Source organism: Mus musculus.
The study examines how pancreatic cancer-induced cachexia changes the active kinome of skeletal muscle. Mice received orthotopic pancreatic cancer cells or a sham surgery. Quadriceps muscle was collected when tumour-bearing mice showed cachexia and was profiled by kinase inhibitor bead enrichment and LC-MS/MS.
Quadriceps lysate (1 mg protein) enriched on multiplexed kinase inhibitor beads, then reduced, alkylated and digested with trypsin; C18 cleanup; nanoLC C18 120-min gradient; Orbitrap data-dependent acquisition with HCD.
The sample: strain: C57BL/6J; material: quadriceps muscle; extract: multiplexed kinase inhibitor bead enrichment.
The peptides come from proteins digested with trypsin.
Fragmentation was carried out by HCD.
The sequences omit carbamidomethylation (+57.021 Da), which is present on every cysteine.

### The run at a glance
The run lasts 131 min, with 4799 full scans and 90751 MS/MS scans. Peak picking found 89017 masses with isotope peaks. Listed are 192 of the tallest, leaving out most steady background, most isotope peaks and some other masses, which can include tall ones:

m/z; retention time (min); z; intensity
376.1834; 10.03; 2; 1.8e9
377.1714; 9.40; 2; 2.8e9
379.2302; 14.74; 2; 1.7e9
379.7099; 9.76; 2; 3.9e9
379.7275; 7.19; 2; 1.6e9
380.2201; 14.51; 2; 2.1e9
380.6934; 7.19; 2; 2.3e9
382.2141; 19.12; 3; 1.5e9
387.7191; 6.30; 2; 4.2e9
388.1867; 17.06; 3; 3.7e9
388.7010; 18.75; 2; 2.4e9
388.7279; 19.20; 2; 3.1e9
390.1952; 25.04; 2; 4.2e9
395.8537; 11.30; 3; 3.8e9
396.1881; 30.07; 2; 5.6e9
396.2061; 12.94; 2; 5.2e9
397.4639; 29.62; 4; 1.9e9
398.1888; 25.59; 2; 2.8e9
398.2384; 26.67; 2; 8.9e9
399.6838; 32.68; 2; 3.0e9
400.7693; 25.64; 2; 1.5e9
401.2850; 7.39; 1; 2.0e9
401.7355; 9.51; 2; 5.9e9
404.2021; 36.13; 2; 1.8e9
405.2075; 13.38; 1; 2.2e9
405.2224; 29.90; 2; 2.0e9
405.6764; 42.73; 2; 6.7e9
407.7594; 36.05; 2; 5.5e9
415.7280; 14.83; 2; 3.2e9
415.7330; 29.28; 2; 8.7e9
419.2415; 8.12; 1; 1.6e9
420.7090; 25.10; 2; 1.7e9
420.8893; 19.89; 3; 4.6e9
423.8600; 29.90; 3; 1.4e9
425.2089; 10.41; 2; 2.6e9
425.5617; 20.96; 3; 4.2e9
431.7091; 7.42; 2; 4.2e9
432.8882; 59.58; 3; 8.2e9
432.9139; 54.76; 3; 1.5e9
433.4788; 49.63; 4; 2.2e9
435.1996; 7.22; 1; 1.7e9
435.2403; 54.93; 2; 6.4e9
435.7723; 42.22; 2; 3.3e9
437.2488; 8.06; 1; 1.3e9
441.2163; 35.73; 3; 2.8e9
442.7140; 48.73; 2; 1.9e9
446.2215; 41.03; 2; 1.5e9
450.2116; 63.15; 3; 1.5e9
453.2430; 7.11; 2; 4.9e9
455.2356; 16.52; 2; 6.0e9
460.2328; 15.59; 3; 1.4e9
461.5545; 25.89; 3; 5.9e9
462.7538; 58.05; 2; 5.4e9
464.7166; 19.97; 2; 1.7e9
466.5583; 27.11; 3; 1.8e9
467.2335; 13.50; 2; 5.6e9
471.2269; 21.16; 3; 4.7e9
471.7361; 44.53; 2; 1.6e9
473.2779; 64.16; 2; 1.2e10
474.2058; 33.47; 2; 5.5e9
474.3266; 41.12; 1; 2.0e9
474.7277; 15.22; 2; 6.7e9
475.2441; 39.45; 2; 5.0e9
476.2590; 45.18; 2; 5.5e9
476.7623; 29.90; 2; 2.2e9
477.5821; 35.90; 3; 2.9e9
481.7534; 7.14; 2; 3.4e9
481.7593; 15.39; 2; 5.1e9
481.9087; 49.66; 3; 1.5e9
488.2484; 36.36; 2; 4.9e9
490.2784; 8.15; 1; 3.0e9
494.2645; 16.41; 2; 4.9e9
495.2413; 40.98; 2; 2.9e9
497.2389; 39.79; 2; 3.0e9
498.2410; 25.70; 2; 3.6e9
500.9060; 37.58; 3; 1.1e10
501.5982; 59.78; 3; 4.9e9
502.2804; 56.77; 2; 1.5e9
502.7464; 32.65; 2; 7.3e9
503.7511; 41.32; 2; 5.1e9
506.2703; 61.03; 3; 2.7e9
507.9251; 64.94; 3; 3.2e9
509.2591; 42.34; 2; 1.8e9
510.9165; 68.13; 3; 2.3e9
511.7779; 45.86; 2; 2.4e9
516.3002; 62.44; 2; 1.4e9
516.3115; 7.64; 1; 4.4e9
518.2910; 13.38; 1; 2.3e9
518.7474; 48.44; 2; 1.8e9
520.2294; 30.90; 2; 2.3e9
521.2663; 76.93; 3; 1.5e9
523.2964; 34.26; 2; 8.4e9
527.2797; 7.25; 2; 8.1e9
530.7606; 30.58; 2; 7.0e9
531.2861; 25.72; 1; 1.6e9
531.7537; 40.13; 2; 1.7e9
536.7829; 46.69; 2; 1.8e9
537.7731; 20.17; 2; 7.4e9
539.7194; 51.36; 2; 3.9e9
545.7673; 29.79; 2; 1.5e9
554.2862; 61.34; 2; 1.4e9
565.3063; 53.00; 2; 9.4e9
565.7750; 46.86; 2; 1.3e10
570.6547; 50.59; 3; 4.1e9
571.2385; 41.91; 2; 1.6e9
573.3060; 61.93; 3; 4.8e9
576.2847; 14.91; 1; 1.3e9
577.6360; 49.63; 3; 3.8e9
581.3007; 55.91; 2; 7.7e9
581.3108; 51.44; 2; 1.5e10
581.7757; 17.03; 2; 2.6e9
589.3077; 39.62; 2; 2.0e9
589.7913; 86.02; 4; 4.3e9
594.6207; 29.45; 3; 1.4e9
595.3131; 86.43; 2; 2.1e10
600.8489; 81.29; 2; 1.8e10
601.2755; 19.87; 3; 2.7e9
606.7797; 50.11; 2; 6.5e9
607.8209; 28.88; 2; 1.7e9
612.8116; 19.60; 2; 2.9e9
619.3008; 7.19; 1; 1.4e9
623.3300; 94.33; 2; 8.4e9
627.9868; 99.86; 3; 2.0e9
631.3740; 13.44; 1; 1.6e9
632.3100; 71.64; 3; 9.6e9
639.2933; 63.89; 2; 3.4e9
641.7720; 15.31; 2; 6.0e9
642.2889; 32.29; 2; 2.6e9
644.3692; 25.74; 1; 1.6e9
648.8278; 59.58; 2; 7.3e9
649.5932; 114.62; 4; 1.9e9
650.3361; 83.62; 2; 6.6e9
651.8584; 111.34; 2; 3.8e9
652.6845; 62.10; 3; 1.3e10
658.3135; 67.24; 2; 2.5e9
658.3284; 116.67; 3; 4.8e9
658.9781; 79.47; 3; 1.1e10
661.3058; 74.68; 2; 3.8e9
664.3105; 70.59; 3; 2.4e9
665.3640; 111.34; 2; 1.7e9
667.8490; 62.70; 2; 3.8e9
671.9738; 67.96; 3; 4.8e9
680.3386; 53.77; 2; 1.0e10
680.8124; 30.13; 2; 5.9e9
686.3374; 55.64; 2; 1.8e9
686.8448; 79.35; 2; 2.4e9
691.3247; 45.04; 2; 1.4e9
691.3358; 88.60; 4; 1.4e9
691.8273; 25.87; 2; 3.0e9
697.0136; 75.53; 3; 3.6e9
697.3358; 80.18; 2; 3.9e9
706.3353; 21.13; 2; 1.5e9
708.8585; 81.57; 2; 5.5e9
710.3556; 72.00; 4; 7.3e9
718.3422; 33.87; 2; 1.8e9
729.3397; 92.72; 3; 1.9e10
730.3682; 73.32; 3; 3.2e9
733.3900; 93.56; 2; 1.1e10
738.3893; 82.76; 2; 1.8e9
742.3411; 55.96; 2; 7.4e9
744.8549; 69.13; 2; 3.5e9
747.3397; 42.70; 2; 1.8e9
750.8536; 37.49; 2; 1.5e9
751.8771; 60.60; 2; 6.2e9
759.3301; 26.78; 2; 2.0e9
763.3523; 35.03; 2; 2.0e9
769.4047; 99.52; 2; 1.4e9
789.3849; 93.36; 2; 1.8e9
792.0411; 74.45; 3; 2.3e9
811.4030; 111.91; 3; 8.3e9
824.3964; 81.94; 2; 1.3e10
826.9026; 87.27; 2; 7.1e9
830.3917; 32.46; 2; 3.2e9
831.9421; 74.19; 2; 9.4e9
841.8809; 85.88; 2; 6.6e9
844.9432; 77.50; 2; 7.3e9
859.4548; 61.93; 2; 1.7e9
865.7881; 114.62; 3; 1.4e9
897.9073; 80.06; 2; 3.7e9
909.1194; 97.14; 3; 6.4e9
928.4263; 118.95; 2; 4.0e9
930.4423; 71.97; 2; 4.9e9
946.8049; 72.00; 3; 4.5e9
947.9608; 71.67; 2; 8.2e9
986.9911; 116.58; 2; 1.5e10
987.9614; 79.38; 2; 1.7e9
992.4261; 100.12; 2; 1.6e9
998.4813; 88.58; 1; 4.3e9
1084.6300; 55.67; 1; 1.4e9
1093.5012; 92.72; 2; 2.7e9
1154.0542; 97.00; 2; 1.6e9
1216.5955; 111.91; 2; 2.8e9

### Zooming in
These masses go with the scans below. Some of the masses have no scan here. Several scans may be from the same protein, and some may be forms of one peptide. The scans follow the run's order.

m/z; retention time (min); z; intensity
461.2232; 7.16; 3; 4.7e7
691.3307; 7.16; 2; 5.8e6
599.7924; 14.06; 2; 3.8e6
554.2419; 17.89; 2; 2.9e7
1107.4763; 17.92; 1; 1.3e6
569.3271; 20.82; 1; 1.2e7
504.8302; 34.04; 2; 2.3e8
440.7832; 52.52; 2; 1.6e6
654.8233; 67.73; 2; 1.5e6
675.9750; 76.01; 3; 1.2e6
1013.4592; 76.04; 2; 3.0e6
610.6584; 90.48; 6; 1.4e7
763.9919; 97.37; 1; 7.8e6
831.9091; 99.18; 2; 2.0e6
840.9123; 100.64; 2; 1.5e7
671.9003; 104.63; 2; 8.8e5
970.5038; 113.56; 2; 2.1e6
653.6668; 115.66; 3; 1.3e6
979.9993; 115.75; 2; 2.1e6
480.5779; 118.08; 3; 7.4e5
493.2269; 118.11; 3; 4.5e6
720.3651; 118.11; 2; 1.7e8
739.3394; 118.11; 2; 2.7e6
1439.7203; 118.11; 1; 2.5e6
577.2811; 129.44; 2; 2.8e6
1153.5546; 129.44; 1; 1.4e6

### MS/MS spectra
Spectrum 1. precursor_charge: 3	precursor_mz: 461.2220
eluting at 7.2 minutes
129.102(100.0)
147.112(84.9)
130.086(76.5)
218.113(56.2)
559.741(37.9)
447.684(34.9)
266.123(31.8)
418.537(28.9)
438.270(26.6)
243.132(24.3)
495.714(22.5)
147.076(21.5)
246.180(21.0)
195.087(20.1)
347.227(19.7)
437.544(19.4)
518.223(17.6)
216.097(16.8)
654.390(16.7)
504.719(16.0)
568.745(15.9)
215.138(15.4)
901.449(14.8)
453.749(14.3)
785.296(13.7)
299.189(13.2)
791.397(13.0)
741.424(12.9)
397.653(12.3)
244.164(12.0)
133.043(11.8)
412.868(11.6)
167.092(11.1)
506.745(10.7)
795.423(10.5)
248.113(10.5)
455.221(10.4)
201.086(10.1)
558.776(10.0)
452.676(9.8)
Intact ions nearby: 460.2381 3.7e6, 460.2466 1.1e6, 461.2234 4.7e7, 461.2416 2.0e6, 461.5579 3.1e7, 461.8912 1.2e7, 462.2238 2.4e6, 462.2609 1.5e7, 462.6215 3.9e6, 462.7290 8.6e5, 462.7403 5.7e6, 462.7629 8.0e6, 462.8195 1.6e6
ID: AGHSQCSGHLTVK
Confidence: 0.99
Alternative assignments: none in contention
Peak labels: y1-H2O 129.102, y1-NH3 130.086, C(cam) immonium 133.043, y1 147.112, internal-GH-CO 167.092, internal-GH 195.087, internal-LT 215.138, internal-SQ 216.097, y2 246.180, b3-H2O 248.113, b3 266.123, y5²⁺ 299.189, y3 347.227, y11³⁺ 418.537, y12³⁺ 437.544, b9-H2O²⁺ 452.676, precursor-H2O³⁺ 455.221, y9-NH3²⁺ 506.745, b10²⁺ 518.223, y10²⁺ 558.776, b11-H2O²⁺ 559.741, b11²⁺ 568.745, y6 654.390, y7 741.424, b8 785.296, y8 901.449

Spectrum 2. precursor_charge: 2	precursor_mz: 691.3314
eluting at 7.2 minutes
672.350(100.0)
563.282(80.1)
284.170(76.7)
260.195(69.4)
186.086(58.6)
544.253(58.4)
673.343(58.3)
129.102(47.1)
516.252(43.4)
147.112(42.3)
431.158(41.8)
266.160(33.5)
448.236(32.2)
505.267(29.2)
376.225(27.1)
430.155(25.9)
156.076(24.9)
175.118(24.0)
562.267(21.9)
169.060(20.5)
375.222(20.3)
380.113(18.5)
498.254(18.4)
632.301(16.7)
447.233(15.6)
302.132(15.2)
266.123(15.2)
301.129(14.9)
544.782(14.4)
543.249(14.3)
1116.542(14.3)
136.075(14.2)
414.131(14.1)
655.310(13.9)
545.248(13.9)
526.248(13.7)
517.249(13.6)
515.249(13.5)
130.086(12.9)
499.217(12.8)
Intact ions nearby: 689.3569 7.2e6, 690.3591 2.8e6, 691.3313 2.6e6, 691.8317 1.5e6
ID: AGHSQCSGHLTVK
Confidence: 0.60
Alternative assignments: none in contention
Peak labels: y1-H2O 129.102, y1-NH3 130.086, y1 147.112, b3 266.123, y10 1116.542

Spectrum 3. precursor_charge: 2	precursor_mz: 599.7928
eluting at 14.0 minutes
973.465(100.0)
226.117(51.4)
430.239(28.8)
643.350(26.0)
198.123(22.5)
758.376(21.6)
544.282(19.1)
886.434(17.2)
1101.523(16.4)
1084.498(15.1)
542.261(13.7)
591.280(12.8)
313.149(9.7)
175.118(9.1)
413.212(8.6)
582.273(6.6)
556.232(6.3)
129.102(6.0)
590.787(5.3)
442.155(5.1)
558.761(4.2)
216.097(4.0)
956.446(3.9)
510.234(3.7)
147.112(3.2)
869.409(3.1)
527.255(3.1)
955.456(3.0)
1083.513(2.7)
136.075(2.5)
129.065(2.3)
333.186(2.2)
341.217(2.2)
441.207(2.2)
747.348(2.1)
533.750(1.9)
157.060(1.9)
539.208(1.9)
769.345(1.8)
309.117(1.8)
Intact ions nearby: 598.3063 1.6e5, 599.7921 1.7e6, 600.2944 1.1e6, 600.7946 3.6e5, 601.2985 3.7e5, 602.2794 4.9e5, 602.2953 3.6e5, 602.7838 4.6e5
ID: PQSQDVNPGTR
Confidence: 0.99
Alternative assignments: none in contention
Peak labels: y1 175.118, a2 198.123, internal-QS 216.097, b2 226.117, b3 313.149, y3 333.186, y4-NH3 413.212, y4 430.239, b4 441.207, y5-NH3 527.255, b5-NH3 539.208, y10-H2O²⁺ 542.261, y5 544.282, b5 556.232, precursor-H2O²⁺ 590.787, precursor-NH3²⁺ 591.280, y6 643.350, y7 758.376, b7 769.345, y8-NH3 869.409, y8 886.434, y9-H2O 955.456, y9-NH3 956.446, y9 973.465, y10-H2O 1083.513, y10-NH3 1084.498, y10 1101.523

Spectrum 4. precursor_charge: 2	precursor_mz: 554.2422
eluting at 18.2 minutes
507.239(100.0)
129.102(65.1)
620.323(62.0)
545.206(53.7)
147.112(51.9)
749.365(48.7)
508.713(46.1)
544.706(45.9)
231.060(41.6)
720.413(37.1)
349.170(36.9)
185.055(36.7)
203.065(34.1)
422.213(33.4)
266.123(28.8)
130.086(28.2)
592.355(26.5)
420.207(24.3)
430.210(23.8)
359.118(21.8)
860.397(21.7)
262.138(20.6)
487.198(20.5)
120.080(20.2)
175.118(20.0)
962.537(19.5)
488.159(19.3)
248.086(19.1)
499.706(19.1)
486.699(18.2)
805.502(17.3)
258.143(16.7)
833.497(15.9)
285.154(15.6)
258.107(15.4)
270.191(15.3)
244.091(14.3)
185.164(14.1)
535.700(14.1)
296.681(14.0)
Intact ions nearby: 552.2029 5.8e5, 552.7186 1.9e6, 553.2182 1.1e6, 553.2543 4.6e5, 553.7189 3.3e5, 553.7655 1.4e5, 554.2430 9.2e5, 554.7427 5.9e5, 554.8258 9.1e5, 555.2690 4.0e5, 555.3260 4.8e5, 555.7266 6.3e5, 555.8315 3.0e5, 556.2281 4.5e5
ID: DDQEISASDK
Confidence: 0.99
Alternative assignments: none in contention
Peak labels: y1-H2O 129.102, y1-NH3 130.086, y1 147.112, a2 203.065, b2 231.060, internal-DQ 244.091, internal-QE 258.107, y2 262.138, y3 349.170, b3 359.118, y4 420.207, y8-H2O²⁺ 430.210, b4 488.159, y5 507.239, y6 620.323, y7 749.365, y8-NH3 860.397
Probable co-eluting peptide: RLPPQQIEK [z=2] - b2 270.191, b5 592.355, b6 720.413, b7 833.497, b8 962.537

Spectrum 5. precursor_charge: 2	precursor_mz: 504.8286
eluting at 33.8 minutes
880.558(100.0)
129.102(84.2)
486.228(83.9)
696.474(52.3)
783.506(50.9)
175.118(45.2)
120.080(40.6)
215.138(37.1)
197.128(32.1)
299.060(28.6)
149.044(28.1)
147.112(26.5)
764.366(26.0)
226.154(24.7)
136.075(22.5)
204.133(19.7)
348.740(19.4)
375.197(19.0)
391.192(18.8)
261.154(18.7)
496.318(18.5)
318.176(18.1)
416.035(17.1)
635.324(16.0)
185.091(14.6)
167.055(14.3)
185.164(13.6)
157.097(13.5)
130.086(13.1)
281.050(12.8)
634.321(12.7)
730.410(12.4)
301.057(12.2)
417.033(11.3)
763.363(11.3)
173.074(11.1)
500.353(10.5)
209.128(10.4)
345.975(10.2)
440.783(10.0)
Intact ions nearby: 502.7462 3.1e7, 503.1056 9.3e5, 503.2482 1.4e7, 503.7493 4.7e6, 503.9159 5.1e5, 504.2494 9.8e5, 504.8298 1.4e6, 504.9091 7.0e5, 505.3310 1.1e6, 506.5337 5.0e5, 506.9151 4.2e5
ID: KPSPVLVLR
Confidence: 0.99
Alternative assignments: none in contention
Peak labels: y1 175.118, b2-NH3 209.128, b2 226.154, y6²⁺ 348.740, y8²⁺ 440.783, precursor-NH3²⁺ 496.318, y4 500.353, y6 696.474, y7 783.506, y8 880.558

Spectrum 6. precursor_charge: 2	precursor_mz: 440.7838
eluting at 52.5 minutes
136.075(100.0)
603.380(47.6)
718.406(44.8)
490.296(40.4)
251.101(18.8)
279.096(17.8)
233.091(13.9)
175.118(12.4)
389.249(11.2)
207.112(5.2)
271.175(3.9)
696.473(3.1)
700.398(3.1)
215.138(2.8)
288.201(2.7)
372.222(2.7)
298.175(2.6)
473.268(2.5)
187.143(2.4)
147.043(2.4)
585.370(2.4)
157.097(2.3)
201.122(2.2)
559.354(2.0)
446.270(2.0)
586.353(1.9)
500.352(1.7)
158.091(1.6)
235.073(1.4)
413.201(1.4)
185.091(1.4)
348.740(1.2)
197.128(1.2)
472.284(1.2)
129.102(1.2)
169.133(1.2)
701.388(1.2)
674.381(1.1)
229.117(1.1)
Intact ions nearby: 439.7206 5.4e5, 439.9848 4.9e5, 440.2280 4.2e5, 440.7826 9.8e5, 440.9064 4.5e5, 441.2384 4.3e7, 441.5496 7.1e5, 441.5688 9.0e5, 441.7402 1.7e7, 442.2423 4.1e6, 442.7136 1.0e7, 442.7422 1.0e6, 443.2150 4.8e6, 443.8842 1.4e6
Relative to scan 5, the neutral mass is about 128.09 Da lighter. Recurring here: that scan's y1, y4, y6 and y6²⁺.
ID: PSPVLVLR
Confidence: 0.55
Alternative assignments: none in contention
Peak labels: a2 157.097, y1-NH3 158.091, y1 175.118, b2 185.091, y2-NH3 271.175, y2 288.201, y6²⁺ 348.740, y4 500.352, y6 696.473

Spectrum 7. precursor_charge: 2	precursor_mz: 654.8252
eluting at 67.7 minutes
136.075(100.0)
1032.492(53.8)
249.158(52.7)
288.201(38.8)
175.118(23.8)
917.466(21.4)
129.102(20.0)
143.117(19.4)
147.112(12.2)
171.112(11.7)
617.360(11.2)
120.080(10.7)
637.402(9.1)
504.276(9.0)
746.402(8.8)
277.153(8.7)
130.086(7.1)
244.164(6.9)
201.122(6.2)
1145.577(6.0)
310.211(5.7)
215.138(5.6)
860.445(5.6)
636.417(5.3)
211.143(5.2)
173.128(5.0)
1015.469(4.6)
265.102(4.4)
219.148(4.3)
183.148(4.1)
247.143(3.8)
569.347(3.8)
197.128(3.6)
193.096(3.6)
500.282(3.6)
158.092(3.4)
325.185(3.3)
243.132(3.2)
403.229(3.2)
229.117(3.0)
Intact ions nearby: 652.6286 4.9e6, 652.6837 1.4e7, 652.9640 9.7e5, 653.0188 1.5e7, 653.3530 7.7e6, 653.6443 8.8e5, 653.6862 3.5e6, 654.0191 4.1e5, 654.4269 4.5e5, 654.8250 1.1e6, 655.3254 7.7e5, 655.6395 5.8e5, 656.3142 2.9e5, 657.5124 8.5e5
ID: YLDGNEITDLR
Confidence: 0.99
Alternative assignments: none in contention
Peak labels: Y immonium 136.075, y1-NH3 158.092, y1 175.118, internal-IT-H2O 197.128, internal-LD-CO 201.122, internal-IT 215.138, internal-LD 229.117, internal-EI 243.132, a2 249.158, b2 277.153, y2 288.201, y3 403.229, y4 504.276, y5 617.360, y6 746.402, y7 860.445, y8 917.466, y9-NH3 1015.469, y9 1032.492, y10 1145.577

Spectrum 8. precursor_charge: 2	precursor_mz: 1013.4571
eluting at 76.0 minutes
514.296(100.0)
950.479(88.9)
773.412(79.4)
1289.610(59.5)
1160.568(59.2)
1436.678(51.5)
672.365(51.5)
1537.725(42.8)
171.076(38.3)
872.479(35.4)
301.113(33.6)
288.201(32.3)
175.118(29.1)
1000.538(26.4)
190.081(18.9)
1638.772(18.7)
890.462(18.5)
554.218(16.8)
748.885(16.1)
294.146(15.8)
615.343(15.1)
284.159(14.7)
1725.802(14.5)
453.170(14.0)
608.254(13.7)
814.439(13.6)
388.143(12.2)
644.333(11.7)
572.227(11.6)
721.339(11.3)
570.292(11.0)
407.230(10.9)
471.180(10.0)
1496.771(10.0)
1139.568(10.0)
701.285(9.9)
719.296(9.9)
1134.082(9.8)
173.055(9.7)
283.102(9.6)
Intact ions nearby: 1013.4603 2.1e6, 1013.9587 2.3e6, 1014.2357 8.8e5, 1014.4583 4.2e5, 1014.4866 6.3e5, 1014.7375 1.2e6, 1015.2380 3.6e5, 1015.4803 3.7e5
ID: N(+0.98)GQSTTFECQVTGTPEIR
Confidence: 0.95
Alternative assignments: none in contention
Peak labels: b2 173.055, y1 175.118, b3-H2O 283.102, y2 288.201, b3 301.113, b4 388.143, b5-H2O 471.180, y4 514.296, b6-H2O 572.227, y5 615.343, y6 672.365, b7-H2O 719.296, y7 773.412, y8 872.479, y9 1000.538, y10 1160.568, y11 1289.610, y12 1436.678, y13 1537.725, y14 1638.772, y15 1725.802

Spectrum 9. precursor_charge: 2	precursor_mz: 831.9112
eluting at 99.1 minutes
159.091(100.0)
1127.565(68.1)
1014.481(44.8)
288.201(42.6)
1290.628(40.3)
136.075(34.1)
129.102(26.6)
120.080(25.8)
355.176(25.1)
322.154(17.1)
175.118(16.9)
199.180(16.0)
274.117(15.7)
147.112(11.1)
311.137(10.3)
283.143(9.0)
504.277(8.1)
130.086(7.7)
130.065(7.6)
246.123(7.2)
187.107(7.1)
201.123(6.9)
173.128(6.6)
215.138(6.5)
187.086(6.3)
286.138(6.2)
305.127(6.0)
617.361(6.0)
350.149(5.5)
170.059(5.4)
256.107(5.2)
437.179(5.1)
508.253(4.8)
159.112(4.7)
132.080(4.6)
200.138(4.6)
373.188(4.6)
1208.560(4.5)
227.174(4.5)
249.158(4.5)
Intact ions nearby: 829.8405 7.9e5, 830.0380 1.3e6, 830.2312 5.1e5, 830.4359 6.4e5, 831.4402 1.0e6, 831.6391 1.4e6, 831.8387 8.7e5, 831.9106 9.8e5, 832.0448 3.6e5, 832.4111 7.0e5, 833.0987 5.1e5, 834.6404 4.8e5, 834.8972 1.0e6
Relative to scan 7, the neutral mass is about 354.17 Da heavier. The peaks in common include that scan's y1, y2, y4 and y5.
ID: VSWYLD(-18.01)GNEITDLR
Confidence: 0.70
Alternative assignments: VSWYLDGNE(-18.01)ITDLR - 0.20
Peak labels (first sequence): Y immonium 136.075, W immonium 159.091, a2 159.112, y1 175.118, b2 187.107, internal-IT 215.138, internal-SW-CO 246.123, internal-SW-H2O 256.107, internal-SW 274.117, y2 288.201, internal-WY-CO 322.154, internal-WY 350.149, b3-H2O 355.176, b3 373.188, internal-SWY 437.179, y4 504.277, y5 617.361, y9 1014.481, y10 1127.565, y11 1290.628

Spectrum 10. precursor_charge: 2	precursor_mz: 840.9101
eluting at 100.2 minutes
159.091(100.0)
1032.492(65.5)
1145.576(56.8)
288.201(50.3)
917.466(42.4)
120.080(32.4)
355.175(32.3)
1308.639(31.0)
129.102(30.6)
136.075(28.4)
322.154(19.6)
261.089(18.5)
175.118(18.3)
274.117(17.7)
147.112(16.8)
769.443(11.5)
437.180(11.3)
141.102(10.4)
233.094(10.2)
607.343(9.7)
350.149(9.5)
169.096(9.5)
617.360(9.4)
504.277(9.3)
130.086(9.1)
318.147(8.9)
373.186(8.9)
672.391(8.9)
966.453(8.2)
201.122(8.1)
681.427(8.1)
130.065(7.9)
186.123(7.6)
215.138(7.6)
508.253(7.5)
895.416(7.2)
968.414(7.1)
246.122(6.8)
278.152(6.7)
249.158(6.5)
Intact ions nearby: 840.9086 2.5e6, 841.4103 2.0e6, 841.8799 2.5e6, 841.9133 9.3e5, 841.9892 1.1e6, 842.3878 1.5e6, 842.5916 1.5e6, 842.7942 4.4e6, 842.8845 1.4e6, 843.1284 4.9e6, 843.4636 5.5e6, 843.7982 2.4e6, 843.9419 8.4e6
Compared with scan 7, the neutral mass is about 372.17 Da heavier. Recurring here: scan 7's y1, y2, y4, y5, y8, y9 and y10.
ID: VSWYLDGNEITDLR
Confidence: 0.99
Alternative assignments: none in contention
Peak labels: Y immonium 136.075, W immonium 159.091, b2-H2O 169.096, y1 175.118, internal-IT 215.138, internal-SW-CO 246.122, internal-SW 274.117, y2 288.201, internal-WY-CO 322.154, internal-WY 350.149, b3-H2O 355.175, b3 373.186, internal-SWY 437.180, y4 504.277, y5 617.360, y8 917.466, y9 1032.492, y10 1145.576, y11 1308.639

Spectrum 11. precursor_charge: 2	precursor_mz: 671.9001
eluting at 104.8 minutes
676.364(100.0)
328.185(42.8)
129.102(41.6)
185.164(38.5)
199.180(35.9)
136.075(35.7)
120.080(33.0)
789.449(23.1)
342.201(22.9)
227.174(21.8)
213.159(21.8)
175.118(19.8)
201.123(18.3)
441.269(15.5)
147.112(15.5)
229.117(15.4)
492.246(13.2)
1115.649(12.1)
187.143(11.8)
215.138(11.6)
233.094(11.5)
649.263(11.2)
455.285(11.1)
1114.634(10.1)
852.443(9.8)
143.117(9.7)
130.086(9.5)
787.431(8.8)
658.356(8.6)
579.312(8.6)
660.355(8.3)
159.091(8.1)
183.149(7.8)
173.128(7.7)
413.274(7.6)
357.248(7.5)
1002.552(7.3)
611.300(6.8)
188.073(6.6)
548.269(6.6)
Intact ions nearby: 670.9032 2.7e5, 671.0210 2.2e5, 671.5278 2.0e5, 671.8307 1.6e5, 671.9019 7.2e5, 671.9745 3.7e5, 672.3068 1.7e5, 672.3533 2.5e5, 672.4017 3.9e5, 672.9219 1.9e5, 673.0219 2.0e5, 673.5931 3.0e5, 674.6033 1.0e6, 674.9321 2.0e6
ID: VLDLIIPPSFTK
Confidence: 0.99
Alternative assignments: none in contention
Peak labels: F immonium 120.080, y1-H2O 129.102, y1-NH3 130.086, y1 147.112, a2 185.164, internal-LI-CO 199.180, internal-LD-CO 201.123, b2 213.159, internal-LI 227.174, internal-LD 229.117, b3 328.185, internal-LDL 342.201, a4 413.274, b4 441.269, internal-LDLI 455.285, y5 579.312, y6-H2O 658.356, y6 676.364, y7 789.449

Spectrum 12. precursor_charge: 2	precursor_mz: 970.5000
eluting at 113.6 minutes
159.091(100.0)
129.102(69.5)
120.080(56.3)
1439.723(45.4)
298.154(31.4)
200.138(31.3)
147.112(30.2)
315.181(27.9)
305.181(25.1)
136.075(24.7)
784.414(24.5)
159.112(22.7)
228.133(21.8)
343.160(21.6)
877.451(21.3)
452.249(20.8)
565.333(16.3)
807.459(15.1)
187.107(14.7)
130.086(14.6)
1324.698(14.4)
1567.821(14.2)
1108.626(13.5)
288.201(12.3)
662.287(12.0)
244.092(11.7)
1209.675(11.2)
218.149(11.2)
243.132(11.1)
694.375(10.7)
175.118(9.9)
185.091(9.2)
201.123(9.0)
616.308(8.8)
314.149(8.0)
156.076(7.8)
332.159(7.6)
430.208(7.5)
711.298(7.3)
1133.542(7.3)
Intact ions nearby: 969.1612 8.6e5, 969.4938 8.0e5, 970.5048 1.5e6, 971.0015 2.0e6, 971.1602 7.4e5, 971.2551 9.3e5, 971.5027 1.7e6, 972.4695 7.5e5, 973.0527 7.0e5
ID: SVWKDDTSTILELFSAK
Confidence: 0.99
Alternative assignments: none in contention
Peak labels: F immonium 120.080, y1-H2O 129.102, y1-NH3 130.086, y1 147.112, W immonium 159.091, a2 159.112, b2 187.107, y2-H2O 200.138, y2-NH3 201.123, y2 218.149, internal-LE 243.132, y3 305.181, internal-WK 315.181, internal-WKD 430.208, y4 452.249, y5 565.333, b5 616.308, y6 694.375, y14²⁺ 784.414, y7 807.459, y15²⁺ 877.451, y10 1108.626, b10 1133.542, y11 1209.675, y12 1324.698, y13 1439.723, y14 1567.821

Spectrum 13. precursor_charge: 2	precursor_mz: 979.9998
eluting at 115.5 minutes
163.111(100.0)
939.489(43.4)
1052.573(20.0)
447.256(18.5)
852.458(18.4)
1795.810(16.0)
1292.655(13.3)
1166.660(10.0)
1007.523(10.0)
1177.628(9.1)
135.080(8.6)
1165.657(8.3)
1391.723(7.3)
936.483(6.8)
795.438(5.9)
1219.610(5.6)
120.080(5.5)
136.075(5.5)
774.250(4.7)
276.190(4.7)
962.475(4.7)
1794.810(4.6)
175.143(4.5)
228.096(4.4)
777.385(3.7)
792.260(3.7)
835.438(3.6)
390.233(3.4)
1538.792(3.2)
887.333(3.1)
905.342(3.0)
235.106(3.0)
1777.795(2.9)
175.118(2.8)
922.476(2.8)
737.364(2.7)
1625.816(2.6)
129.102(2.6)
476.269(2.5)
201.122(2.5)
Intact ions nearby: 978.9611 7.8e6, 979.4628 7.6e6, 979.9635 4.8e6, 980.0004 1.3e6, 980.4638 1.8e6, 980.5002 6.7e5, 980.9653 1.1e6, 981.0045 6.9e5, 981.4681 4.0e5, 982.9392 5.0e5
ID: YGISFVDGLATFQISNAR
Confidence: 0.99
Alternative assignments: none in contention
Peak labels: F immonium 120.080, Y immonium 136.075, y1 175.118, y7 835.438, y8 936.483, y9 1007.523, y11 1177.628, y12 1292.655, y13 1391.723, y14 1538.792, y15 1625.816

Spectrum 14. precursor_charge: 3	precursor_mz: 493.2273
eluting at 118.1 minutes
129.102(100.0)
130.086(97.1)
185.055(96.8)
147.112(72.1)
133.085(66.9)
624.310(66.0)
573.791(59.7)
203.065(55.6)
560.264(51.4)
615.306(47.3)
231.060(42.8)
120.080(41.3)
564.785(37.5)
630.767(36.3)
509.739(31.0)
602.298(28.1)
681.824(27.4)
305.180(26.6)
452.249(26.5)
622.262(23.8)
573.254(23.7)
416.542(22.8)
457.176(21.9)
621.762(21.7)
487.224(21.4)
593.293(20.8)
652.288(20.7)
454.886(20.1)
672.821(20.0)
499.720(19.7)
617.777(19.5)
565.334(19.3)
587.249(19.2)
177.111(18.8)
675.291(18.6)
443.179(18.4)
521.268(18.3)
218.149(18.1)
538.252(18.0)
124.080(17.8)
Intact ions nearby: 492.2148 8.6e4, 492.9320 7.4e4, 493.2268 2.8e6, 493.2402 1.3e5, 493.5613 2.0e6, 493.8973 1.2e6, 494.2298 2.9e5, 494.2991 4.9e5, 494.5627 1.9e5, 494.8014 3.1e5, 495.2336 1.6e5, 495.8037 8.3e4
Compared with scan 12, the neutral mass is about 462.33 Da lighter. Recurring here: scan 12's y1, y2, y3, y4 and y5.
ID: DDTSTILELFSAK with a calcium ion in place of two protons (+37.947 Da); the site is not settled
Confidence: 0.90
Alternative assignments: none in contention
Peak labels: F immonium 120.080, y1-H2O 129.102, y1-NH3 130.086, y1 147.112, a2 203.065, y2 218.149, b2 231.060, y3 305.180, y11³⁺ 416.542, y4 452.249, y12³⁺ 454.886, precursor-H2O³⁺ 487.224, y9-H2O²⁺ 521.268, y10-H2O²⁺ 564.785, y5 565.334, y10²⁺ 573.791, y11-H2O²⁺ 615.306, y11²⁺ 624.310, y12-H2O²⁺ 672.821, y12²⁺ 681.824

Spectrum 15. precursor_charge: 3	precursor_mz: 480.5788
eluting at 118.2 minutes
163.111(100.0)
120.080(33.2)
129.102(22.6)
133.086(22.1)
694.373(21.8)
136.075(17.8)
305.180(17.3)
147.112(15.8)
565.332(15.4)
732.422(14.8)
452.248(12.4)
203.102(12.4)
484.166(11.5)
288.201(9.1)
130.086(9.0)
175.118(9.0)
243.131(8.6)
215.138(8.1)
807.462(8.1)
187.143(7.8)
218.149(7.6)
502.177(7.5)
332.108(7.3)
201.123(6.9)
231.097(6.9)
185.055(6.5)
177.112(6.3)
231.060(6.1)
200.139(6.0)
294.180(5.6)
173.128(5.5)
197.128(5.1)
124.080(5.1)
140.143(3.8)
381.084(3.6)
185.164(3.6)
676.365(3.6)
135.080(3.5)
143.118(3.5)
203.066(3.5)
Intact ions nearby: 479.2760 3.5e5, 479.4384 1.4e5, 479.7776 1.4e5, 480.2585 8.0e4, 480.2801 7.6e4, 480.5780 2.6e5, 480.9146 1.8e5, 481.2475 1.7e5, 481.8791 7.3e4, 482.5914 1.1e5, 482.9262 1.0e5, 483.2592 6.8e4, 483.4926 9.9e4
Against scan 14, the neutral mass is about 37.95 Da lighter. The peaks in common include scan 14's b2, y1, y2, y3, y4 and y5.
ID: DDTSTILELFSAK
Confidence: 0.99
Alternative assignments: none in contention
Peak labels: F immonium 120.080, y1-H2O 129.102, y1-NH3 130.086, y1 147.112, y2-H2O 200.139, y2-NH3 201.123, a2 203.066, y2 218.149, b2 231.060, y3 305.180, b3 332.108, y4 452.248, b5-H2O 502.177, y5 565.332, y6-H2O 676.365, y6 694.373, y7 807.462

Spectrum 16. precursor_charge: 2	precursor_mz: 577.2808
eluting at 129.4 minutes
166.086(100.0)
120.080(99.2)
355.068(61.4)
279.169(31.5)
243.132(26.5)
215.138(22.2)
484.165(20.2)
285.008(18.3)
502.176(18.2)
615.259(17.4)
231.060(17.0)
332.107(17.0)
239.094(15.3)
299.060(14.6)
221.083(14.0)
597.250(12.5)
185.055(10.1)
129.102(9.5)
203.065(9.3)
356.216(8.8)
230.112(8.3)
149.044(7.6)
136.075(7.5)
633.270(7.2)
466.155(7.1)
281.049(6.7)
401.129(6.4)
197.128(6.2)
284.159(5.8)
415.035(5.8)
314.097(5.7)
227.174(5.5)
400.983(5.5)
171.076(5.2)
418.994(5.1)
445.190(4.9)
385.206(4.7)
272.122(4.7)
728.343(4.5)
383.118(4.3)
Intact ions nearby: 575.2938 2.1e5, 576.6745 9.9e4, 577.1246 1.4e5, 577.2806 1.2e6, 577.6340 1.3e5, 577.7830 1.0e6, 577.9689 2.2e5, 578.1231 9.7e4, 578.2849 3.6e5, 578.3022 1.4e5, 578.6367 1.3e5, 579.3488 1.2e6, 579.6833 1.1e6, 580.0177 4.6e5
Against scan 15, the neutral mass is about 286.17 Da lighter. The peaks in common include that scan's b2 and b3. Shifted by that mass: scan 15's y4 to 166.086 (y1 here), y5 to 279.169 (y2 here).
ID: DDTSTILELF
Confidence: 0.99
Alternative assignments: none in contention
Peak labels: F immonium 120.080, y1 166.086, internal-TI-H2O 197.128, a2 203.065, internal-TI 215.138, internal-IL 227.174, b2 231.060, internal-LE 243.132, y2 279.169, b3-H2O 314.097, b3 332.107, internal-ILE 356.216, b4-H2O 401.129, b5-H2O 502.176, b6-H2O 615.259, b6 633.270, b7-H2O 728.343

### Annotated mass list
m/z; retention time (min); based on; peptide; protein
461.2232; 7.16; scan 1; AGHSQCSGHLTVK; Ttn
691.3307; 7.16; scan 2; AGHSQCSGHLTVK (uncertain); Ttn, if the peptide is right
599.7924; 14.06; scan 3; PQSQDVNPGTR; Ttn
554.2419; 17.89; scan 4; DDQEISASDK; Ttn
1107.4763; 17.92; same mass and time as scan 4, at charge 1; DDQEISASDK; Ttn
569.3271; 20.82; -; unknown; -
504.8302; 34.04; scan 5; KPSPVLVLR; Ttn
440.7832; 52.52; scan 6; PSPVLVLR (uncertain); Ttn, if the peptide is right
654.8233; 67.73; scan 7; YLDGNEITDLR; Ttn
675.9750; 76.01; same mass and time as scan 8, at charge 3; N(+0.98)GQSTTFECQVTGTPEIR; Ttn
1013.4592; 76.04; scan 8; N(+0.98)GQSTTFECQVTGTPEIR; Ttn
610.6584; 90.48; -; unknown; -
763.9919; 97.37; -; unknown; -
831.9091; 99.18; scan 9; VSWYLD(-18.01)GNEITDLR (site uncertain); Ttn
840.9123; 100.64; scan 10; VSWYLDGNEITDLR; Ttn
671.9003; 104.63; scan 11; VLDLIIPPSFTK; Ttn
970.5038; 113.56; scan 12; SVWKDDTSTILELFSAK; Ttn
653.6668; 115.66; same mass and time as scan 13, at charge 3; YGISFVDGLATFQISNAR; Ttn
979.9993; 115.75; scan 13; YGISFVDGLATFQISNAR; Ttn
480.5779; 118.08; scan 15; DDTSTILELFSAK; Ttn
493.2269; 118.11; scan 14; DDTSTILELFSAK, carrying a calcium ion in place of two protons (+37.947 Da) at an undetermined site; Ttn
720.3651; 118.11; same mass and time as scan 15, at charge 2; DDTSTILELFSAK; Ttn
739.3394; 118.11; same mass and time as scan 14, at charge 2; DDTSTILELFSAK plus a calcium ion in place of two protons (+37.947 Da), site not determined; Ttn
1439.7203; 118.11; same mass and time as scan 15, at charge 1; DDTSTILELFSAK; Ttn
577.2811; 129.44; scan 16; DDTSTILELF; Ttn
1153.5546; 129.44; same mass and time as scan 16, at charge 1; DDTSTILELF; Ttn

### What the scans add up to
- Scans 1, 3, 4, 5, 7, 8, 9, 10, 11, 12, 13, 14, 15 and 16: 12 peptides of Titin (Ttn, A2ASS6). These scans cover residues 5556-5567, 5599-5608, 5641-5653, 5662-5672, 5703-5719, 5754-5794 and 5796-5813 of its 35213 residues. Scans 2 and 6 may belong here too.